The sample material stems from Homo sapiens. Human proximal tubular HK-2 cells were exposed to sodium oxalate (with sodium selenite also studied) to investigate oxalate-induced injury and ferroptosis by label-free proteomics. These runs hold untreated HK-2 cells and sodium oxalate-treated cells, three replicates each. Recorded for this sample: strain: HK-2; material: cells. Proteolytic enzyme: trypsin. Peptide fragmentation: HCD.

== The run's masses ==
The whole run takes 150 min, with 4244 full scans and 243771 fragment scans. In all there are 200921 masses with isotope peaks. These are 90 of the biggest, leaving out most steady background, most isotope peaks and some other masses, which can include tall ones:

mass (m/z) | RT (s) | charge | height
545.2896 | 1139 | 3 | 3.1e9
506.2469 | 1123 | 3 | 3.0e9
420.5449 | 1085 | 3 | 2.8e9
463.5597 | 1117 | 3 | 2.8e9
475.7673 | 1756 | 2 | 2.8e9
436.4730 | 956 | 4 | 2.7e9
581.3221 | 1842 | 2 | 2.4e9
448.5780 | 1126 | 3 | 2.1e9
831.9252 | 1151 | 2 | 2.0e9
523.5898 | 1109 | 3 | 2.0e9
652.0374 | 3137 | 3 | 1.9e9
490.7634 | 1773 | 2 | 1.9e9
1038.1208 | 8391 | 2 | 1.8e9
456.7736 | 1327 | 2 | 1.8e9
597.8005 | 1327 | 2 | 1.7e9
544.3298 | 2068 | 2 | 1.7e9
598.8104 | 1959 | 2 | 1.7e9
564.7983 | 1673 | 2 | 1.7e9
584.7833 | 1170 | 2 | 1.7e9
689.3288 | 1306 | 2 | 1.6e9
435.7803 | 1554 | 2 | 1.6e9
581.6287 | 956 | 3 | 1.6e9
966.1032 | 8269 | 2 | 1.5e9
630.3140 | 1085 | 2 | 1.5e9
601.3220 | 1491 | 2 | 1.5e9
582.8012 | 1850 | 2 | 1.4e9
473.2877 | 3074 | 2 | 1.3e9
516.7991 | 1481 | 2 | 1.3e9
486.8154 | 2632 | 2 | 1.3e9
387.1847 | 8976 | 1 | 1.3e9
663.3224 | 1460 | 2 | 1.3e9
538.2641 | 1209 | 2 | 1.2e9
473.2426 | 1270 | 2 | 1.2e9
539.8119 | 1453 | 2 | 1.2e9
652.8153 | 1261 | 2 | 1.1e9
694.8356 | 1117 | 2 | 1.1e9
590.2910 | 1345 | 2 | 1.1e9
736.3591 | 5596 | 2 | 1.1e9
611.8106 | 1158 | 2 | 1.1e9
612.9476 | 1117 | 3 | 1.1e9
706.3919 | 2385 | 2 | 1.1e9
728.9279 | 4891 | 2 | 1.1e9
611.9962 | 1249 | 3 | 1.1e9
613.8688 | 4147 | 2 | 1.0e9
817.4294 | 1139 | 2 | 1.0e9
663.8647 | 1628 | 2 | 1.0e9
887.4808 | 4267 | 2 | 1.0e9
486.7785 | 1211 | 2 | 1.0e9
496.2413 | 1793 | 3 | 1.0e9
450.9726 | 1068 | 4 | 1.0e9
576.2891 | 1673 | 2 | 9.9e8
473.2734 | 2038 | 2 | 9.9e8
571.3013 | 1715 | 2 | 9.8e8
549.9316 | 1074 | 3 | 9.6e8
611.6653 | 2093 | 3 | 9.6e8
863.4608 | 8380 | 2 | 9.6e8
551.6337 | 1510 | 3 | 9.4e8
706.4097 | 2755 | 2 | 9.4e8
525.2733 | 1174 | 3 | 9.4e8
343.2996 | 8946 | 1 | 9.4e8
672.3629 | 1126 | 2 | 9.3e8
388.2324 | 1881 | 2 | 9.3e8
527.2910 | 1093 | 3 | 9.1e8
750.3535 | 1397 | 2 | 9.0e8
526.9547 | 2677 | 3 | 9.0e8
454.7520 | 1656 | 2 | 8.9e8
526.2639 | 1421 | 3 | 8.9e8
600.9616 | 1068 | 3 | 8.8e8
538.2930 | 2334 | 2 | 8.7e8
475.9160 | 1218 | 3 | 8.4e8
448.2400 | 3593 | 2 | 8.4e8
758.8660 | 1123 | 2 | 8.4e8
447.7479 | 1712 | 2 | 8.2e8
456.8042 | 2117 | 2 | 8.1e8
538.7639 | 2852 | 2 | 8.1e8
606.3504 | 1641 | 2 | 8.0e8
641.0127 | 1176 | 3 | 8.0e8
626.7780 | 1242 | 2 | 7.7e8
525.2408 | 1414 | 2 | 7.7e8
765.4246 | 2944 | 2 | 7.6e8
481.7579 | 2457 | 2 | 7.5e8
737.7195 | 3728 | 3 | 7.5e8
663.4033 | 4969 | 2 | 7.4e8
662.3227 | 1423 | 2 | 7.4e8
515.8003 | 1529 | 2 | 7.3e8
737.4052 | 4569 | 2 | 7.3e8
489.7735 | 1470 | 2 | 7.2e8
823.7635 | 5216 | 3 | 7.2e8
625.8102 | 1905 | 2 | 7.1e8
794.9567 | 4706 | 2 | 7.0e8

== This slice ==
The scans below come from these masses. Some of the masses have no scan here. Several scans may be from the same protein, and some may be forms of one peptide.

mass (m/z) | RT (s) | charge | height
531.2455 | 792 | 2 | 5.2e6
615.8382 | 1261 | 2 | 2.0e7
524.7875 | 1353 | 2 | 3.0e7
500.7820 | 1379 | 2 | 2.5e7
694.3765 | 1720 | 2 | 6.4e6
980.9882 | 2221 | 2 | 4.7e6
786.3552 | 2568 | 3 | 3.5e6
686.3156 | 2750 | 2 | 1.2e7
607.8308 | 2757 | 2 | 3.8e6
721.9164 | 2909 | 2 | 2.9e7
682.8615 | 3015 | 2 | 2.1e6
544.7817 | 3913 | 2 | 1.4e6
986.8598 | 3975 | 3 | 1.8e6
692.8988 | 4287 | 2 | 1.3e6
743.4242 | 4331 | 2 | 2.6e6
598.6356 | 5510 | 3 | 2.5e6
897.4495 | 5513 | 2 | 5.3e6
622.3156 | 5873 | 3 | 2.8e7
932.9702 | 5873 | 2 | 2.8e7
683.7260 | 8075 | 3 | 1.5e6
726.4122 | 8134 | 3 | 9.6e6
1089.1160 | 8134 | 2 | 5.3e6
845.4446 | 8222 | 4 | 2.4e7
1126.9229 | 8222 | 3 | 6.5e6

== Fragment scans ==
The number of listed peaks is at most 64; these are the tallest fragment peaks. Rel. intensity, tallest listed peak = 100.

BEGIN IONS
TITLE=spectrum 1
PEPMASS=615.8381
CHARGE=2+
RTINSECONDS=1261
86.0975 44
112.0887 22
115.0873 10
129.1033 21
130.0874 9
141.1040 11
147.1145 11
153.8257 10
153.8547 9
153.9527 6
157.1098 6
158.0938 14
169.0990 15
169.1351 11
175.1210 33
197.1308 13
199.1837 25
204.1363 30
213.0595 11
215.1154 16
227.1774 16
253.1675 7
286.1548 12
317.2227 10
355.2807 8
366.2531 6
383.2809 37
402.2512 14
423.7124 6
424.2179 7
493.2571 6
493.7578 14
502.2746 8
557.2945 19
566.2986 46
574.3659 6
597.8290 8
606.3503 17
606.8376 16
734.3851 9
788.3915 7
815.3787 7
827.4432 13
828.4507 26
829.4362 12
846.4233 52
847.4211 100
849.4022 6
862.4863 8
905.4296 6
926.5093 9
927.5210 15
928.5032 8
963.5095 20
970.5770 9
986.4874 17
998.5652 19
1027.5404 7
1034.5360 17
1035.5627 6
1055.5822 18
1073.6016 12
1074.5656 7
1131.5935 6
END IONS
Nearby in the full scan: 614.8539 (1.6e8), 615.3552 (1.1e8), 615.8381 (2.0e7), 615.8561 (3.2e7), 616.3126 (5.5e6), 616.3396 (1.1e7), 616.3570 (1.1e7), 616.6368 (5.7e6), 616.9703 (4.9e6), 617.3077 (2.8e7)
Shortlist:
1) VPATQC[Carbamidomethyl]GSLIGK 99%
Source protein: Poly(rC)-binding protein 1 (PCBP1, Q15365)
Peak identities: 147.1145 [y1]; 204.1363 [y2]; 317.2227 [y3]; 574.3659 [y6]; 734.3851 [y7]; 963.5095 [y9]; 1034.5360 [y10]; 1131.5935 [y11]; 566.2986 [y11 2+]; 197.1308 [b2]; 1027.5404 [b10]; 129.1033 [y1-H2O]; 130.0874 [y1-NH3]; 557.2945 [y11-H2O 2+]; 169.1351 [a2]; 606.8376 [precursor-H2O 2+]; 86.0975 [imm(L/I)]

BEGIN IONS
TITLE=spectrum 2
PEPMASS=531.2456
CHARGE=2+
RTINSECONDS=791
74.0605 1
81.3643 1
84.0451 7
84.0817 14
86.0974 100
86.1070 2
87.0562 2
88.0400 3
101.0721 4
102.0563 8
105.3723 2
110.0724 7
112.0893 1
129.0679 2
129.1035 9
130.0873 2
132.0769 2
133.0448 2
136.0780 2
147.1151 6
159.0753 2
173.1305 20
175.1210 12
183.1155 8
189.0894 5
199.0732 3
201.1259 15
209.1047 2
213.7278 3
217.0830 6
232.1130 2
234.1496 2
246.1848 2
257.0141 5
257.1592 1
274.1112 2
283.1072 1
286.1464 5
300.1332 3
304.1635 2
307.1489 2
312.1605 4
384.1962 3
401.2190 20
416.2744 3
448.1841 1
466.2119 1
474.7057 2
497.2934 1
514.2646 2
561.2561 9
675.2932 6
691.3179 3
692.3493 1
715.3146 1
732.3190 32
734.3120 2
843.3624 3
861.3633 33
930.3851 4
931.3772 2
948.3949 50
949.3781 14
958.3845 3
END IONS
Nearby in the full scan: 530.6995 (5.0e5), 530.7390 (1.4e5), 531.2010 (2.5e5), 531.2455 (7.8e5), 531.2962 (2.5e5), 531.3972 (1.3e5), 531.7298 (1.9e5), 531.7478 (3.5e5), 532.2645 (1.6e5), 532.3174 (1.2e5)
Shortlist:
1) ISEGNC[Carbamidomethyl]PER 99%
Source protein: Poly(rC)-binding protein 1 (PCBP1, Q15365) (or a close relative)
Peak identities: 175.1210 [y1]; 304.1635 [y2]; 401.2190 [y3]; 561.2561 [y4]; 675.2932 [y5]; 732.3190 [y6]; 861.3633 [y7]; 948.3949 [y8]; 474.7057 [y8 2+]; 201.1259 [b2]; 384.1962 [y3-NH3]; 930.3851 [y8-H2O]; 931.3772 [y8-NH3]; 183.1155 [b2-H2O]; 312.1605 [b3-H2O]; 173.1305 [a2]; 189.0894 [int(SE-CO)]; 199.0732 [int(SE-H2O)]; 217.0830 [int(SE)]; 84.0451 [imm(E-H2O)]; 86.0974 [imm(L/I)]; 87.0562 [imm(N)]; 102.0563 [imm(E)]; 112.0893 [imm(R-NH3)]; 133.0448 [imm(C(cam))]

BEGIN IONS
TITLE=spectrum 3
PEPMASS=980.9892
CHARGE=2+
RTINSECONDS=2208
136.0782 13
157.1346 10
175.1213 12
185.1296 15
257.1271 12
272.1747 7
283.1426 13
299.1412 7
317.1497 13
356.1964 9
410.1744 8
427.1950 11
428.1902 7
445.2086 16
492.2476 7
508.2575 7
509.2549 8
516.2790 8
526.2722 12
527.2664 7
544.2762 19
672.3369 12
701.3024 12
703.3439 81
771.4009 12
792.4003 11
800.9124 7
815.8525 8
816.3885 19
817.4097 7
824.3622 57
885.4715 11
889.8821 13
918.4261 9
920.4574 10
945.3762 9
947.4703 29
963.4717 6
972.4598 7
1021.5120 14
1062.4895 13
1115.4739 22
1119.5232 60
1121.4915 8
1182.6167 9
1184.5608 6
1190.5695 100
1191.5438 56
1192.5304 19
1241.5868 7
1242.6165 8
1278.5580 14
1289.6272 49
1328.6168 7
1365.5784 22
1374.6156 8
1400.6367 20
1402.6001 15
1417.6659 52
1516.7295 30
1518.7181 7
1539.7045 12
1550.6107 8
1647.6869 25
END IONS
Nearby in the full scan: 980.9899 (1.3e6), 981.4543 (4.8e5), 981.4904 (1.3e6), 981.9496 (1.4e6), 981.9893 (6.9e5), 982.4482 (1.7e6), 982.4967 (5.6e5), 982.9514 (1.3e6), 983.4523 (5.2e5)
Shortlist:
1) STGAQVQVAGDMLPNSTER 99%
Source protein: Poly(rC)-binding protein 1 (PCBP1, Q15365) (or a close relative)
Peak identities: 175.1213 [y1]; 492.2476 [y4]; 703.3439 [y6]; 947.4703 [y8]; 1062.4895 [y9]; 1119.5232 [y10]; 1190.5695 [y11]; 1289.6272 [y12]; 1417.6659 [y13]; 1516.7295 [y14]; 317.1497 [b4]; 445.2086 [b5]; 544.2762 [b6]; 672.3369 [b7]; 771.4009 [b8]; 1400.6367 [y13-NH3]; 299.1412 [b4-H2O]; 427.1950 [b5-H2O]; 526.2722 [b6-H2O]; 1241.5868 [b13-NH3]; 1539.7045 [b16-NH3]; 516.2790 [a6]; 972.4598 [precursor-NH3 2+]; 257.1271 [int(GAQ)]; 356.1964 [int(QVQ)]

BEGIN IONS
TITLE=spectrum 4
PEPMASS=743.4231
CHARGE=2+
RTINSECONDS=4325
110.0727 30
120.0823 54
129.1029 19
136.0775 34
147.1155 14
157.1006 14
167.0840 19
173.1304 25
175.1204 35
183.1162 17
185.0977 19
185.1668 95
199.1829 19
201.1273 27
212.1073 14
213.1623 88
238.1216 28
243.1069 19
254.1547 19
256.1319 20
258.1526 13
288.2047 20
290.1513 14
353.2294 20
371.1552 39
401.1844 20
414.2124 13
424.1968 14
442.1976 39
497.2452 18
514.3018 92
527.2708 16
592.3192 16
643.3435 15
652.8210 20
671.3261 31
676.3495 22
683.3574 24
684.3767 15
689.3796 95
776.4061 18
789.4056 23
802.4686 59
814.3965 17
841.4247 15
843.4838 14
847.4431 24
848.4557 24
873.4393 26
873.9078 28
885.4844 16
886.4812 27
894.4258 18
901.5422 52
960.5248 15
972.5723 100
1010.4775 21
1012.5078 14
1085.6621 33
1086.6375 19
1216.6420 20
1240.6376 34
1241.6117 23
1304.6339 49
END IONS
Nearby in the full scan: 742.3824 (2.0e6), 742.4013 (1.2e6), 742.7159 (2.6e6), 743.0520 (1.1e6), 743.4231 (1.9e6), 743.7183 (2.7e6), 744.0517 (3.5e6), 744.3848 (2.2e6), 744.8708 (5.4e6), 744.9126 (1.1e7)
Shortlist:
1) TGNQLAVLPAGAFAR 99%
Source protein: Trophoblast glycoprotein (TPBG, Q13641)
Peak identities: 175.1204 [y1]; 592.3192 [y6]; 689.3796 [y7]; 802.4686 [y8]; 901.5422 [y9]; 972.5723 [y10]; 1085.6621 [y11]; 401.1844 [b4]; 684.3767 [b7]; 497.2452 [b5-NH3]; 290.1513 [int(AFA)]; 120.0823 [imm(F)]

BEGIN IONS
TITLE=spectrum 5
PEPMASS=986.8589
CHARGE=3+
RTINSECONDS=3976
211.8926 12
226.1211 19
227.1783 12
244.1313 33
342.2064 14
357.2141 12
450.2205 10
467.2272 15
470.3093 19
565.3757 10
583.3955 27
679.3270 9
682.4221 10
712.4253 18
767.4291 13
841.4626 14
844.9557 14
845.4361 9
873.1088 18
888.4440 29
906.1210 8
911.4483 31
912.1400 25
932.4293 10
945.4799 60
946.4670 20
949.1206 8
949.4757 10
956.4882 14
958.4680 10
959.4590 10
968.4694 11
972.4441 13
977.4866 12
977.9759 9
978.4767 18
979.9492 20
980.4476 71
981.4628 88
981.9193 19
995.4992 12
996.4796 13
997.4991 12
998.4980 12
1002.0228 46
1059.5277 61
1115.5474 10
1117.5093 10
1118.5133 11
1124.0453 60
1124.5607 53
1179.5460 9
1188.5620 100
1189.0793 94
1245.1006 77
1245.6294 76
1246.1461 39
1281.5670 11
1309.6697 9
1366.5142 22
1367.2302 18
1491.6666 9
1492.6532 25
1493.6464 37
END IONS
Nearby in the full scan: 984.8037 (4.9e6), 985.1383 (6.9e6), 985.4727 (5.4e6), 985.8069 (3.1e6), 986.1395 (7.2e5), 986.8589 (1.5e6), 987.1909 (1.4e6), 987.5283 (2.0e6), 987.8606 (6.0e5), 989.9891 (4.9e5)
Shortlist:
1) IIDKLEEDINSSMTNSTAASRPPVTLR 90%
Source protein: Poly(rC)-binding protein 1 (PCBP1, Q15365)
Peak identities: 682.4221 [y6]; 844.9557 [y16 2+]; 888.4440 [y17 2+]; 945.4799 [y18 2+]; 1002.0228 [y19 2+]; 1059.5277 [y20 2+]; 1124.0453 [y21 2+]; 1188.5620 [y22 2+]; 1245.1006 [y23 2+]; 873.1088 [y24 3+]; 911.4483 [y25 3+]; 227.1783 [b2]; 342.2064 [b3]; 712.4253 [b6]; 841.4626 [b7]; 956.4882 [b8]; 946.4670 [b17 2+]; 470.3093 [y4-H2O]; 1115.5474 [y21-NH3 2+]; 565.3757 [b5-H2O]; 357.2141 [int(IDK)]

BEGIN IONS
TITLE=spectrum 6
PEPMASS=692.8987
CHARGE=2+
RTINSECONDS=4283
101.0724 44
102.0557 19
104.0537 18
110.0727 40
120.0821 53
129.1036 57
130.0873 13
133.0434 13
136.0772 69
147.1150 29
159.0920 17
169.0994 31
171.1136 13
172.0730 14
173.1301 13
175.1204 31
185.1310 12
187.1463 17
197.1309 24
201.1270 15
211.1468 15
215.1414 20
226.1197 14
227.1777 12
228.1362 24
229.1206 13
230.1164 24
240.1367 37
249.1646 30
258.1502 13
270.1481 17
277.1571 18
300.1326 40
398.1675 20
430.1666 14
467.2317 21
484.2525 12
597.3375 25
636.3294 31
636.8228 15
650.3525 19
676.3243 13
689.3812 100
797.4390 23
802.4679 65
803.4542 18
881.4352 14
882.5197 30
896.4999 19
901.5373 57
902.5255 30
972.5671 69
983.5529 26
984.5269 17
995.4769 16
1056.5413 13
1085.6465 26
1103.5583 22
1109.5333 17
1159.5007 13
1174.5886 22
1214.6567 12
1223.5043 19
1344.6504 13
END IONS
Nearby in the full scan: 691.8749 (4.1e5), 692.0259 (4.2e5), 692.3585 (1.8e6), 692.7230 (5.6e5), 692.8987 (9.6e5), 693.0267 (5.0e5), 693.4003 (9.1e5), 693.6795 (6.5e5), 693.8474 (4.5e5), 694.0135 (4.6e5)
Compared with scan 4, the neutral mass is about 101.05 Da lighter. Recurring here: that scan's y1, y7, y8, y9, y10 and y11. Moved by the same mass: that scan's b4 to 300.1326 (b3 here).
Shortlist:
1) GNQLAVLPAGAFAR 99%
Source protein: Trophoblast glycoprotein (TPBG, Q13641)
Peak identities: 175.1204 [y1]; 689.3812 [y7]; 802.4679 [y8]; 901.5373 [y9]; 972.5671 [y10]; 1085.6465 [y11]; 172.0730 [b2]; 300.1326 [b3]; 484.2525 [b5]; 467.2317 [b5-NH3]; 226.1197 [int(PAG)]; 101.0724 [imm(Q)]; 120.0821 [imm(F)]

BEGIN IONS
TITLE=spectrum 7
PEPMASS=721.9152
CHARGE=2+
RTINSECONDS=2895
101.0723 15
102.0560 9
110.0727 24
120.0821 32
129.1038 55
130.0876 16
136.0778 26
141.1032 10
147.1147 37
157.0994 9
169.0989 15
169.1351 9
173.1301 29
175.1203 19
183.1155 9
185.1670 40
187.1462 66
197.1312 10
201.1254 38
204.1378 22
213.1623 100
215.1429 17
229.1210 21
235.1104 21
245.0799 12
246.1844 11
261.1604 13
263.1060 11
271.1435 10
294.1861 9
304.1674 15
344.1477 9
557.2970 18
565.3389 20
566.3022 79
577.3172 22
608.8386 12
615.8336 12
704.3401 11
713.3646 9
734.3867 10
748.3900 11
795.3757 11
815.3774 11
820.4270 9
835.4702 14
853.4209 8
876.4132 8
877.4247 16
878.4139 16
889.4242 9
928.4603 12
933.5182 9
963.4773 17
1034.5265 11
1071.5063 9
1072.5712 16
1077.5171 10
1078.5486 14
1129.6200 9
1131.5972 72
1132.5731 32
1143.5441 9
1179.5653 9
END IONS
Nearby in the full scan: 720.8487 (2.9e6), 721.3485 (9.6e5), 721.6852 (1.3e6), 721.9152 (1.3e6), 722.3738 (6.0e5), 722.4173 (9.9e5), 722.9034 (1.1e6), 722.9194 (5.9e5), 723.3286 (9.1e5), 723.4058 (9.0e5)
Against scan 1, this peptide measures about 212.15 Da heavier. The peaks in common include that scan's y1, y2, y7, y10, y11 and y11 2+.
Shortlist:
1) LVVPATQC[Carbamidomethyl]GSLIGK 99%
Source protein: Poly(rC)-binding protein 1 (PCBP1, Q15365)
Peak identities: 147.1147 [y1]; 204.1378 [y2]; 734.3867 [y7]; 963.4773 [y9]; 1034.5265 [y10]; 1131.5972 [y11]; 566.3022 [y11 2+]; 615.8336 [y12 2+]; 213.1623 [b2]; 129.1038 [y1-H2O]; 130.0876 [y1-NH3]; 557.2970 [y11-H2O 2+]; 185.1670 [a2]; 101.0723 [imm(Q)]

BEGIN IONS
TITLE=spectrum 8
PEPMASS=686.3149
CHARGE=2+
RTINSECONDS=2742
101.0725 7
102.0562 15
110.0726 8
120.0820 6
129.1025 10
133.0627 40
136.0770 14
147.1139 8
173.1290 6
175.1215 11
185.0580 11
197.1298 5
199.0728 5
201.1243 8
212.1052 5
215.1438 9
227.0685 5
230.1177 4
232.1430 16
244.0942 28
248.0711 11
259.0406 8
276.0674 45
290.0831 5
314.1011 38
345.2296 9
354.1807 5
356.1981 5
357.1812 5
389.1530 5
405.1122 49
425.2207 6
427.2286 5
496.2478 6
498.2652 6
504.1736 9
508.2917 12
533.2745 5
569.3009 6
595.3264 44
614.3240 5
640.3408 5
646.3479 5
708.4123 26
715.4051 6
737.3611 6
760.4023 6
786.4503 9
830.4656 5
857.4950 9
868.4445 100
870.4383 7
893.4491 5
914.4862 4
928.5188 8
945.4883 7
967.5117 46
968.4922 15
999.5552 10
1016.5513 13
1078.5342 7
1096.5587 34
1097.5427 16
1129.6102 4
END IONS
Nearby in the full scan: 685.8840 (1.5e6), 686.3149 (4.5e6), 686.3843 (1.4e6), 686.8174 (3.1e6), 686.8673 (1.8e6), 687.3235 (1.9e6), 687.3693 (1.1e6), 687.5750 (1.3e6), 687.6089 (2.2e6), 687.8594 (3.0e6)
Shortlist:
1) DC[Carbamidomethyl]EVC[Carbamidomethyl]ISYLGR 99%
Source protein: Mesencephalic astrocyte-derived neurotrophic factor (MANF, P55145)
Peak identities: 175.1215 [y1]; 232.1430 [y2]; 345.2296 [y3]; 508.2917 [y4]; 595.3264 [y5]; 708.4123 [y6]; 868.4445 [y7]; 967.5117 [y8]; 1096.5587 [y9]; 276.0674 [b2]; 405.1122 [b3]; 248.0711 [a2]; 173.1290 [int(IS-CO)]; 201.1243 [int(IS)]; 290.0831 [int(C[Carbamidomethyl]E)]; 389.1530 [int(C[Carbamidomethyl]EV)]; 102.0562 [imm(E)]; 136.0770 [imm(Y)]

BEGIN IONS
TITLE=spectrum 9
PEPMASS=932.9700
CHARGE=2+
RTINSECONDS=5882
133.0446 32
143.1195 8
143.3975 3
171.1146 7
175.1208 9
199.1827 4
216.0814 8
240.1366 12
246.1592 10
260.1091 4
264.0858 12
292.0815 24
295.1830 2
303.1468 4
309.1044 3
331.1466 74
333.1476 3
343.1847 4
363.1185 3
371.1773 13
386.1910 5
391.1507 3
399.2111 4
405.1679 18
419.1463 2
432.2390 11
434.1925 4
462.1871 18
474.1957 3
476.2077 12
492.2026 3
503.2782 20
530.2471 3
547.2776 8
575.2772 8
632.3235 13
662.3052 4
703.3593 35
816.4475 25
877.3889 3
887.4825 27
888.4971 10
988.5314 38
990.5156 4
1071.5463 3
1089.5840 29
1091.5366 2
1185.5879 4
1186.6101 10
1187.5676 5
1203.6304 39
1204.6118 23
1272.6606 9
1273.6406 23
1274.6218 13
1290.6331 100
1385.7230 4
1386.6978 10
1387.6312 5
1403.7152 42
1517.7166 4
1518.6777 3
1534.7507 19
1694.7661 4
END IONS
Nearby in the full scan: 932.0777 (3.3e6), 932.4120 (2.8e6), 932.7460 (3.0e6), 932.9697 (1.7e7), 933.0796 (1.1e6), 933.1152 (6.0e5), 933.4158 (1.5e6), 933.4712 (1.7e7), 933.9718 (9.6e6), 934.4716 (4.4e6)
Shortlist:
1) AVC[Carbamidomethyl]MLSNTTAIAEAWAR 99%
Source protein: Tubulin alpha-1A chain (TUBA1A, Q71U36) (or a close relative)
Peak identities: 175.1208 [y1]; 246.1592 [y2]; 432.2390 [y3]; 503.2782 [y4]; 632.3235 [y5]; 703.3593 [y6]; 816.4475 [y7]; 887.4825 [y8]; 988.5314 [y9]; 1089.5840 [y10]; 1203.6304 [y11]; 1290.6331 [y12]; 1403.7152 [y13]; 171.1146 [b2]; 331.1466 [b3]; 462.1871 [b4]; 575.2772 [b5]; 662.3052 [b6]; 877.3889 [b8]; 1186.6101 [y11-NH3]; 1272.6606 [y12-H2O]; 1273.6406 [y12-NH3]; 1385.7230 [y13-H2O]; 1386.6978 [y13-NH3]; 143.1195 [a2]; 303.1468 [a3]; 434.1925 [a4]; 547.2776 [a5]; 260.1091 [int(VC[Carbamidomethyl])]; 264.0858 [int(C[Carbamidomethyl]M-CO)]; 292.0815 [int(C[Carbamidomethyl]M)]; 391.1507 [int(VC[Carbamidomethyl]M)]; 405.1679 [int(C[Carbamidomethyl]ML)]; 492.2026 [int(C[Carbamidomethyl]MLS)]; 133.0446 [imm(C(cam))]

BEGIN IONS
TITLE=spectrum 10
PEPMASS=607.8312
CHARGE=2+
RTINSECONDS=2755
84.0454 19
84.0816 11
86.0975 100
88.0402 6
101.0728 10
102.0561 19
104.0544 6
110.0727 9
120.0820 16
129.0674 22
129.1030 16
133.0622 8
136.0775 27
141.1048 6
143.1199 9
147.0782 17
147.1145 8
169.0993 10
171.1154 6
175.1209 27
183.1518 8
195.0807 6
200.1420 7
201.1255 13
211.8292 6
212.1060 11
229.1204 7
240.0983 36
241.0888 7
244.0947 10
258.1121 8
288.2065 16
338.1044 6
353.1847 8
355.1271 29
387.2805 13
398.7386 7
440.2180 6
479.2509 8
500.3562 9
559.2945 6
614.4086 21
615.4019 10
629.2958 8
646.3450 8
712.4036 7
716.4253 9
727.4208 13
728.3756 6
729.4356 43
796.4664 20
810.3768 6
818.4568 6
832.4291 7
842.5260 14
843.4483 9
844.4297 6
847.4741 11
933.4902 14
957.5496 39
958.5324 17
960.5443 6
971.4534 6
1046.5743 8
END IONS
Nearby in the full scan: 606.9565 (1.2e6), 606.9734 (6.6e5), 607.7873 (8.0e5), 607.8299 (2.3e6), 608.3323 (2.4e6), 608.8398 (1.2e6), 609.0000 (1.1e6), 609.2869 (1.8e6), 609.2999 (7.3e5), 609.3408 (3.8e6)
Shortlist: unassigned

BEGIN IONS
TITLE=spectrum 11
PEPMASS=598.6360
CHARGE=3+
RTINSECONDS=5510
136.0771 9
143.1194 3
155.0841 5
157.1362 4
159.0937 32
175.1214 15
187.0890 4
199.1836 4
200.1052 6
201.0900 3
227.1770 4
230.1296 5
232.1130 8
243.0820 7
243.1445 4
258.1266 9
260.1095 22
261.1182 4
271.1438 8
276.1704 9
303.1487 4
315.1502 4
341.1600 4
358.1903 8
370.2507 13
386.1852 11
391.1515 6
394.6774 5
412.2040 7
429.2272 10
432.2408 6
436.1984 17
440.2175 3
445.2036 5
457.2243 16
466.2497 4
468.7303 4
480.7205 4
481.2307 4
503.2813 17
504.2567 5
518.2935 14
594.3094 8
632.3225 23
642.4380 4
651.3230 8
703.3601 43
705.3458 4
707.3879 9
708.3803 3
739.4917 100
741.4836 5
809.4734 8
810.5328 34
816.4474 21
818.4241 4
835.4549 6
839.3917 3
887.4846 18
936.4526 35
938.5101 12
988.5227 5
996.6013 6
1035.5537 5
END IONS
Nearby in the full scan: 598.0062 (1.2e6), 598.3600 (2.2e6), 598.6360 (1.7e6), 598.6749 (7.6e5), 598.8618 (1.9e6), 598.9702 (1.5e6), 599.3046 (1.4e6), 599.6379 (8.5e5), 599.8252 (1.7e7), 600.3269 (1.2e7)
Compared with scan 9, the neutral mass is about 71.04 Da lighter. Shared peaks include that scan's y1, y3, y4, y5, y6, y7 and y8. Shifted by that mass: that scan's b3 to 260.1095 (b2 here), b4 to 391.1515 (b3 here).
Shortlist:
1) VC[Carbamidomethyl]MLSNTTAIAEAWAR 99%
Source protein: Tubulin alpha-1A chain (TUBA1A, Q71U36) (or a close relative)
Peak identities: 175.1214 [y1]; 432.2408 [y3]; 503.2813 [y4]; 632.3225 [y5]; 703.3601 [y6]; 816.4474 [y7]; 887.4846 [y8]; 260.1095 [b2]; 391.1515 [b3]; 232.1130 [a2]; 159.0937 [imm(W)]

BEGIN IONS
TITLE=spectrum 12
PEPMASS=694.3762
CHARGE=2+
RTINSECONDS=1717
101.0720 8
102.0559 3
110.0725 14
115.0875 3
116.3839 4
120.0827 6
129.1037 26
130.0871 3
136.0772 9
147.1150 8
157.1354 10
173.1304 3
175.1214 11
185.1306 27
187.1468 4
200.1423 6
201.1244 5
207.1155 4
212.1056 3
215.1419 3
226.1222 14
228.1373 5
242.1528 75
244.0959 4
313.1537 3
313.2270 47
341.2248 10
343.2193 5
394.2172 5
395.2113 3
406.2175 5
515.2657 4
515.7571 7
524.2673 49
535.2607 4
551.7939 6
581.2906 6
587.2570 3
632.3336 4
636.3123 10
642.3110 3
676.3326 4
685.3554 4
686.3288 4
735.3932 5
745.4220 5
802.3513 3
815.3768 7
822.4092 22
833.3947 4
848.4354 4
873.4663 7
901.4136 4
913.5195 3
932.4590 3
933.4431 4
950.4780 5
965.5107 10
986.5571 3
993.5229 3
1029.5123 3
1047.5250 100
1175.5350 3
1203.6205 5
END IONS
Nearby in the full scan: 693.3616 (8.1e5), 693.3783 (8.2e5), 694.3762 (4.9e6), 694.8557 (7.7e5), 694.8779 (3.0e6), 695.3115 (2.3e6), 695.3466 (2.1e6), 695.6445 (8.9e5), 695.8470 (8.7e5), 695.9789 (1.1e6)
Shortlist:
1) IAGVPQSVTEC[Carbamidomethyl]VK 99%
Source protein: Poly(rC)-binding protein 1 (PCBP1, Q15365)
Peak identities: 147.1150 [y1]; 406.2175 [y3]; 535.2607 [y4]; 636.3123 [y5]; 822.4092 [y7]; 950.4780 [y8]; 1047.5250 [y9]; 524.2673 [y9 2+]; 1203.6205 [y11]; 185.1306 [b2]; 242.1528 [b3]; 341.2248 [b4]; 129.1037 [y1-H2O]; 130.0871 [y1-NH3]; 932.4590 [y8-H2O]; 933.4431 [y8-NH3]; 1029.5123 [y9-H2O]; 515.2657 [y9-H2O 2+]; 515.7571 [y9-NH3 2+]; 965.5107 [b10-NH3]; 157.1354 [a2]; 313.2270 [a4]; 173.1304 [int(VT-CO)]; 201.1244 [int(VT)]; 226.1222 [int(PQ)]; 228.1373 [int(AGV)]; 313.1537 [int(PQS)]; 101.0720 [imm(Q)]; 102.0559 [imm(E)]

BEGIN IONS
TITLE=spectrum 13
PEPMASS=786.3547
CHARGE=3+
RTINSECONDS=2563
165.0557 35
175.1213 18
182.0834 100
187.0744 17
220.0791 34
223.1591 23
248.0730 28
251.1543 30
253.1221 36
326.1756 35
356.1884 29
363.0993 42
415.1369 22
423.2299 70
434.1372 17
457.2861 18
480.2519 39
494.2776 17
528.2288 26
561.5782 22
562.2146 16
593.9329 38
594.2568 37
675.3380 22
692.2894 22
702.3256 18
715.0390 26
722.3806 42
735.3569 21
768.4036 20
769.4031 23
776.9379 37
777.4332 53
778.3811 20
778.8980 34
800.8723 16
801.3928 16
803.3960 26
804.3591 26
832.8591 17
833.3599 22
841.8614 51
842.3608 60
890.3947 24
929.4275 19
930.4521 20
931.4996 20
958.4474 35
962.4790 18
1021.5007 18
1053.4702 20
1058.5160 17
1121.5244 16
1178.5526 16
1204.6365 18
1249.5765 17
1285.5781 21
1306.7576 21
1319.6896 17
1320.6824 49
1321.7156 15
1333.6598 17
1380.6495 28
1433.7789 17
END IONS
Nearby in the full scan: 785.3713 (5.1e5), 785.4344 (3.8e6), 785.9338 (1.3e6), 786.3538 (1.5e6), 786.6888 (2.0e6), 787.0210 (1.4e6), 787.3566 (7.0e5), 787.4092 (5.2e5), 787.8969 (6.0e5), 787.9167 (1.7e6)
Shortlist:
1) C[Carbamidomethyl]SDAAGYPHATHDLEGPPLDAY 90%
Source protein: Poly(rC)-binding protein 1 (PCBP1, Q15365)
Peak identities: 182.0834 [y1]; 253.1221 [y2]; 675.3380 [y6]; 248.0730 [b2]; 363.0993 [b3]; 434.1372 [b4]; 692.2894 [b13 2+]; 841.8614 [b16 2+]; 890.3947 [b17 2+]; 1380.6495 [y13-H2O]; 832.8591 [b16-H2O 2+]; 220.0791 [a2]; 326.1756 [int(PLD)]; 423.2299 [int(PPLD)]; 833.3599 [b16-H2O 2+ isotope]; 842.3608 [b16 2+ isotope]

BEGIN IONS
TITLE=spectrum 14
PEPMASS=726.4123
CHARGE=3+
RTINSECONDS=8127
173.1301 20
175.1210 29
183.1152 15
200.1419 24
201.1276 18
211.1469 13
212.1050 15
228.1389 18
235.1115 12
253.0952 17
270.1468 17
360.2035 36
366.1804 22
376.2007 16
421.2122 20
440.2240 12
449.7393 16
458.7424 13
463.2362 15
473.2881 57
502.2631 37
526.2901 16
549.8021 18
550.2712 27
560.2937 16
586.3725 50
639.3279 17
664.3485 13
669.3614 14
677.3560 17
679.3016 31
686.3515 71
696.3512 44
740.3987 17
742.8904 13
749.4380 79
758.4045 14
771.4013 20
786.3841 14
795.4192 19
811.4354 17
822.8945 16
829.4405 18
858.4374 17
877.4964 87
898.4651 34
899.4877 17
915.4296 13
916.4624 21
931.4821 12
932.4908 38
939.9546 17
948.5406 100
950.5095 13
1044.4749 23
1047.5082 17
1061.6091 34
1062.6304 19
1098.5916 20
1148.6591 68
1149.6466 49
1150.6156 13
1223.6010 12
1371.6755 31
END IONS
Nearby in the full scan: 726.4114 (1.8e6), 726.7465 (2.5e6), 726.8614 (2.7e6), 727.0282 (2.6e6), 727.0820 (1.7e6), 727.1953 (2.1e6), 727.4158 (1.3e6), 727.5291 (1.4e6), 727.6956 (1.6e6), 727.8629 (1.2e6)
Shortlist:
1) QVTITGSAASISLAQYLINAR 99%
Source protein: Poly(rC)-binding protein 1 (PCBP1, Q15365)
Peak identities: 175.1210 [y1]; 360.2035 [y3]; 473.2881 [y4]; 586.3725 [y5]; 749.4380 [y6]; 877.4964 [y7]; 948.5406 [y8]; 1061.6091 [y9]; 1148.6591 [y10]; 228.1389 [b2]; 758.4045 [b8]; 829.4405 [b9]; 916.4624 [b10]; 526.2901 [b5-NH3]; 669.3614 [b7-H2O]; 740.3987 [b8-H2O]; 811.4354 [b9-H2O]; 898.4651 [b10-H2O]; 1098.5916 [b12-H2O]; 200.1419 [a2]
Likely also present: DHLPPPEEEPLVLMC[Carbamidomethyl]GPPPMIQYAC[Carbamidomethyl]LPNLDHVGHPTER, charge 6, m/z 726.86; its peaks: 253.0952 [b2]; 366.1804 [b3]; 463.2362 [b4]; 502.2631 [y4]; 639.3279 [y5]; 696.3512 [y6]; 786.3841 [b7]; 795.4192 [y7]; 915.4296 [b8]; 1044.4749 [b9]; 1047.5082 [y9]

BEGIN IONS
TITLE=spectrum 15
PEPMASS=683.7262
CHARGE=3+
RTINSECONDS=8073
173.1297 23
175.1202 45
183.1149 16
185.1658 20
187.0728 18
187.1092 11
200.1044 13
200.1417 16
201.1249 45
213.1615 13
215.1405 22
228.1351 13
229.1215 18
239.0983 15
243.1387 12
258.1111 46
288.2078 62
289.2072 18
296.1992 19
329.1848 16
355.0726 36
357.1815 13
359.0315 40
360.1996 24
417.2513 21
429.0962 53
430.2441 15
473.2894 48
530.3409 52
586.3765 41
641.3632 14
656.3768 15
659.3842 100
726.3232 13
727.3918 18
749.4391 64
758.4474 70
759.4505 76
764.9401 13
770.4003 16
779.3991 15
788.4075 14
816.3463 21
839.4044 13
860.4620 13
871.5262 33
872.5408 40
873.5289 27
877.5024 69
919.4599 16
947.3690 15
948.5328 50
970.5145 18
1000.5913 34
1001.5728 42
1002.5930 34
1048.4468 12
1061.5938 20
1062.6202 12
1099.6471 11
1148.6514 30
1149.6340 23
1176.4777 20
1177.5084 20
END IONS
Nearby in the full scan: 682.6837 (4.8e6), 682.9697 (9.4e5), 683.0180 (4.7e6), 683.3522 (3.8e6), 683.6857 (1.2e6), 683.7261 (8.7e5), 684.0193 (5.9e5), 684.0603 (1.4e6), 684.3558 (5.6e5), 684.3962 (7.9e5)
Relative to scan 14, the neutral mass is about 128.06 Da lighter. The peaks in common include that scan's y3, y4, y5, y6, y7, y8, y9 and y10. Shifted by that mass: scan 14's b10 to 788.4075 (b9 here).
Shortlist:
1) VTITGSAASISLAQYLINAR 99%
Source protein: Poly(rC)-binding protein 1 (PCBP1, Q15365)
Peak identities: 175.1202 [y1]; 360.1996 [y3]; 473.2894 [y4]; 586.3765 [y5]; 749.4391 [y6]; 877.5024 [y7]; 948.5328 [y8]; 1061.5938 [y9]; 1148.6514 [y10]; 201.1249 [b2]; 788.4075 [b9]; 860.4620 [y7-NH3]; 183.1149 [b2-H2O]; 296.1992 [b3-H2O]; 770.4003 [b9-H2O]; 970.5145 [b11-H2O]; 173.1297 [a2]

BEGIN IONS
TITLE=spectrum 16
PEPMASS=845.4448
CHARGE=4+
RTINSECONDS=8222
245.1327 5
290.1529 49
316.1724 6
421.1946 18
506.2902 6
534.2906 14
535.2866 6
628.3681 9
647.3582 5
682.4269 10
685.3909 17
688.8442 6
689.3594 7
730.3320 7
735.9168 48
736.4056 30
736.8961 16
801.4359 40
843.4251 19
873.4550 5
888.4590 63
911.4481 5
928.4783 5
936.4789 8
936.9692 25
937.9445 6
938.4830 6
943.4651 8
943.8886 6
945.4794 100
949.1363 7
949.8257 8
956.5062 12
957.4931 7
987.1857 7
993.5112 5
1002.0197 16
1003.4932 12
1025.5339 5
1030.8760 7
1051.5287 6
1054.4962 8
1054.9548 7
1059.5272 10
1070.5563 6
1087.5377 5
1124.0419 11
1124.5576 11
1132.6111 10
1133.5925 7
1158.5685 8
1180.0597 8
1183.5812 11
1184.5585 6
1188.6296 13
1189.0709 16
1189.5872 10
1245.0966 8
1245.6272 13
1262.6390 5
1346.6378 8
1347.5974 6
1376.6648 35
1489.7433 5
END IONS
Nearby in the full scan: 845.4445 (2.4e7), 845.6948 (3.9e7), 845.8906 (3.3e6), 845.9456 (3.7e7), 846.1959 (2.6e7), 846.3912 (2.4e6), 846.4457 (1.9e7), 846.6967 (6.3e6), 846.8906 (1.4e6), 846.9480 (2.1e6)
Relative to scan 5, this peptide measures about 420.20 Da heavier. Recurring here: that scan's y6, y17 2+, y18 2+, y19 2+, y20 2+, y21 2+, y23 2+ and y25 3+. Shifted by that mass: that scan's b2 to 647.3582 (b6 here), b6 to 1132.6111 (b10 here), b8 to 1376.6648 (b12 here).
Shortlist:
1) AFAMIIDKLEEDINSSMTNSTAASRPPVTLR 99%
Source protein: Poly(rC)-binding protein 1 (PCBP1, Q15365)
Peak identities: 682.4269 [y6]; 628.3681 [y12 2+]; 685.3909 [y13 2+]; 735.9168 [y14 2+]; 801.4359 [y15 2+]; 888.4590 [y17 2+]; 945.4794 [y18 2+]; 1002.0197 [y19 2+]; 1059.5272 [y20 2+]; 1124.0419 [y21 2+]; 1245.0966 [y23 2+]; 911.4481 [y25 3+]; 949.1363 [y26 3+]; 290.1529 [b3]; 421.1946 [b4]; 647.3582 [b6]; 1132.6111 [b10]; 1376.6648 [b12]; 688.8442 [b12 2+]; 1489.7433 [b13]; 936.4789 [y18-H2O 2+]; 936.9692 [y18-NH3 2+]; 993.5112 [y19-NH3 2+]; 1180.0597 [y22-NH3 2+]; 873.4550 [b8-NH3]; 245.1327 [int(MI)]

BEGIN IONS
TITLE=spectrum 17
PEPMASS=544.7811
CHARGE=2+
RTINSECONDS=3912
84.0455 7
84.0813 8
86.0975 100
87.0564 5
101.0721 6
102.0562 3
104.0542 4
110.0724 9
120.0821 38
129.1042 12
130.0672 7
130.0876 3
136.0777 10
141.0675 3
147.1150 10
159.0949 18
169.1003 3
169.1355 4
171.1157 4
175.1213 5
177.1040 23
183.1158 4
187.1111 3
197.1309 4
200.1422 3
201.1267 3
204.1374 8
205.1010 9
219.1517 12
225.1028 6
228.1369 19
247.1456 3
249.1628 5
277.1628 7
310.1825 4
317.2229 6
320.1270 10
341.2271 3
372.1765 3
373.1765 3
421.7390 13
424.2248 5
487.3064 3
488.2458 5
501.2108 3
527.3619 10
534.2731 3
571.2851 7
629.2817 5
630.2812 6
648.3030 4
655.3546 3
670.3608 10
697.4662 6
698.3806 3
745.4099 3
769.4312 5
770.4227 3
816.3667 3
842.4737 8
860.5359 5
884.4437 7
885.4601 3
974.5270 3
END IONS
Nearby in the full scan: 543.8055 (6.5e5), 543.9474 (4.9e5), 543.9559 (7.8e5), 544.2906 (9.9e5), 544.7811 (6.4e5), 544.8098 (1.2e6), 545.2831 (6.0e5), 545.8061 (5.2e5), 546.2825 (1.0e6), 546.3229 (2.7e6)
Shortlist:
1) GFDVVFNYK 99%
Source protein: Prostaglandin reductase 1 (PTGR1, Q14914)
Peak identities: 147.1150 [y1]; 310.1825 [y2]; 424.2248 [y3]; 571.2851 [y4]; 670.3608 [y5]; 769.4312 [y6]; 884.4437 [y7]; 205.1010 [b2]; 320.1270 [b3]; 129.1042 [y1-H2O]; 130.0876 [y1-NH3]; 177.1040 [a2]; 84.0813 [imm(K-NH3)]; 87.0564 [imm(N)]; 120.0821 [imm(F)]; 136.0777 [imm(Y)]

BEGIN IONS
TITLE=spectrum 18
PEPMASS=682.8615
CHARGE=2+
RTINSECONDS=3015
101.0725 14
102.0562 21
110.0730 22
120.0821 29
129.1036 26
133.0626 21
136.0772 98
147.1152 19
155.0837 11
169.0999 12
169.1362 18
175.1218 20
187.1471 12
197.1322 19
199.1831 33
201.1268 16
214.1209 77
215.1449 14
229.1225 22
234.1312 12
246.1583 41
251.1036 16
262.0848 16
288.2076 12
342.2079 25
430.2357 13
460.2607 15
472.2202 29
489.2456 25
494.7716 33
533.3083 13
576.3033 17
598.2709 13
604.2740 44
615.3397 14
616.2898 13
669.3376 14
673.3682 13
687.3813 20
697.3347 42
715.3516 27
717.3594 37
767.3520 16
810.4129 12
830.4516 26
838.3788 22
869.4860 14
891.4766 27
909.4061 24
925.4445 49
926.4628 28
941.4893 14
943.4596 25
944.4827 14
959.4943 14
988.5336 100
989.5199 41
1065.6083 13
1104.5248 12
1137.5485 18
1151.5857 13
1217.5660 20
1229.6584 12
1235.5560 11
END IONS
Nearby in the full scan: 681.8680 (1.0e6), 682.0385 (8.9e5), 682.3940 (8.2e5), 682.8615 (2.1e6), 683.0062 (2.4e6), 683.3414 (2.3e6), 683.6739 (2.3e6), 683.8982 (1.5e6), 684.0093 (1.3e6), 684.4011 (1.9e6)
Shortlist: no confident match

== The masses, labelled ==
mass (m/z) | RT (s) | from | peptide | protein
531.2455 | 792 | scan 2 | ISEGNC[Carbamidomethyl]PER | PCBP1 (or a close relative)
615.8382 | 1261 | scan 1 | VPATQC[Carbamidomethyl]GSLIGK | PCBP1
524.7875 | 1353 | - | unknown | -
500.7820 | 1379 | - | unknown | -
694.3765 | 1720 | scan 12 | IAGVPQSVTEC[Carbamidomethyl]VK | PCBP1
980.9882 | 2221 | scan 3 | STGAQVQVAGDMLPNSTER | PCBP1 (or a close relative)
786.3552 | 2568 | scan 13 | C[Carbamidomethyl]SDAAGYPHATHDLEGPPLDAY | PCBP1
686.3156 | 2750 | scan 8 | DC[Carbamidomethyl]EVC[Carbamidomethyl]ISYLGR | MANF
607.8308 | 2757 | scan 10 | unknown | -
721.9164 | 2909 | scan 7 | LVVPATQC[Carbamidomethyl]GSLIGK | PCBP1
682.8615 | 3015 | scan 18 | unknown | -
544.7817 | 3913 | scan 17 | GFDVVFNYK | PTGR1
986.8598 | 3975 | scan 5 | IIDKLEEDINSSMTNSTAASRPPVTLR | PCBP1
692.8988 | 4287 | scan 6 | GNQLAVLPAGAFAR | TPBG
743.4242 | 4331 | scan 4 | TGNQLAVLPAGAFAR | TPBG
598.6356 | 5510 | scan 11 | VC[Carbamidomethyl]MLSNTTAIAEAWAR | TUBA1A (or a close relative)
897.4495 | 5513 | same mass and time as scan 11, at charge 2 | VC[Carbamidomethyl]MLSNTTAIAEAWAR | TUBA1A (or a close relative)
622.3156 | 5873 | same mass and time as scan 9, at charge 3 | AVC[Carbamidomethyl]MLSNTTAIAEAWAR | TUBA1A (or a close relative)
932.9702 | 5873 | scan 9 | AVC[Carbamidomethyl]MLSNTTAIAEAWAR | TUBA1A (or a close relative)
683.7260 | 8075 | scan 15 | VTITGSAASISLAQYLINAR | PCBP1
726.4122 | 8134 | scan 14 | QVTITGSAASISLAQYLINAR | PCBP1
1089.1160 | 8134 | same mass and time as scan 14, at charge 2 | QVTITGSAASISLAQYLINAR | PCBP1
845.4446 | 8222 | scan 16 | AFAMIIDKLEEDINSSMTNSTAASRPPVTLR | PCBP1
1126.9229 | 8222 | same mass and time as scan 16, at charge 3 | AFAMIIDKLEEDINSSMTNSTAASRPPVTLR | PCBP1

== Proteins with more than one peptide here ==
- Scans 1, 2, 3, 5, 7, 12, 13, 14, 15 and 16: 10 peptides of Poly(rC)-binding protein 1 (PCBP1, Q15365). These scans cover residues 49-57, 71-115, 126-144, 148-160, 201-222 and 326-346 of its 356 residues. 2 of the peptides could also come from a close relative.
- Scans 4 and 6: 2 peptides of Trophoblast glycoprotein (TPBG, Q13641). These scans cover residues 99-113 of its 420 residues.
- Scans 9 and 11: 2 peptides of Tubulin alpha-1A chain (TUBA1A, Q71U36). These scans cover residues 374-390 of its 451 residues. Each could also come from a close relative.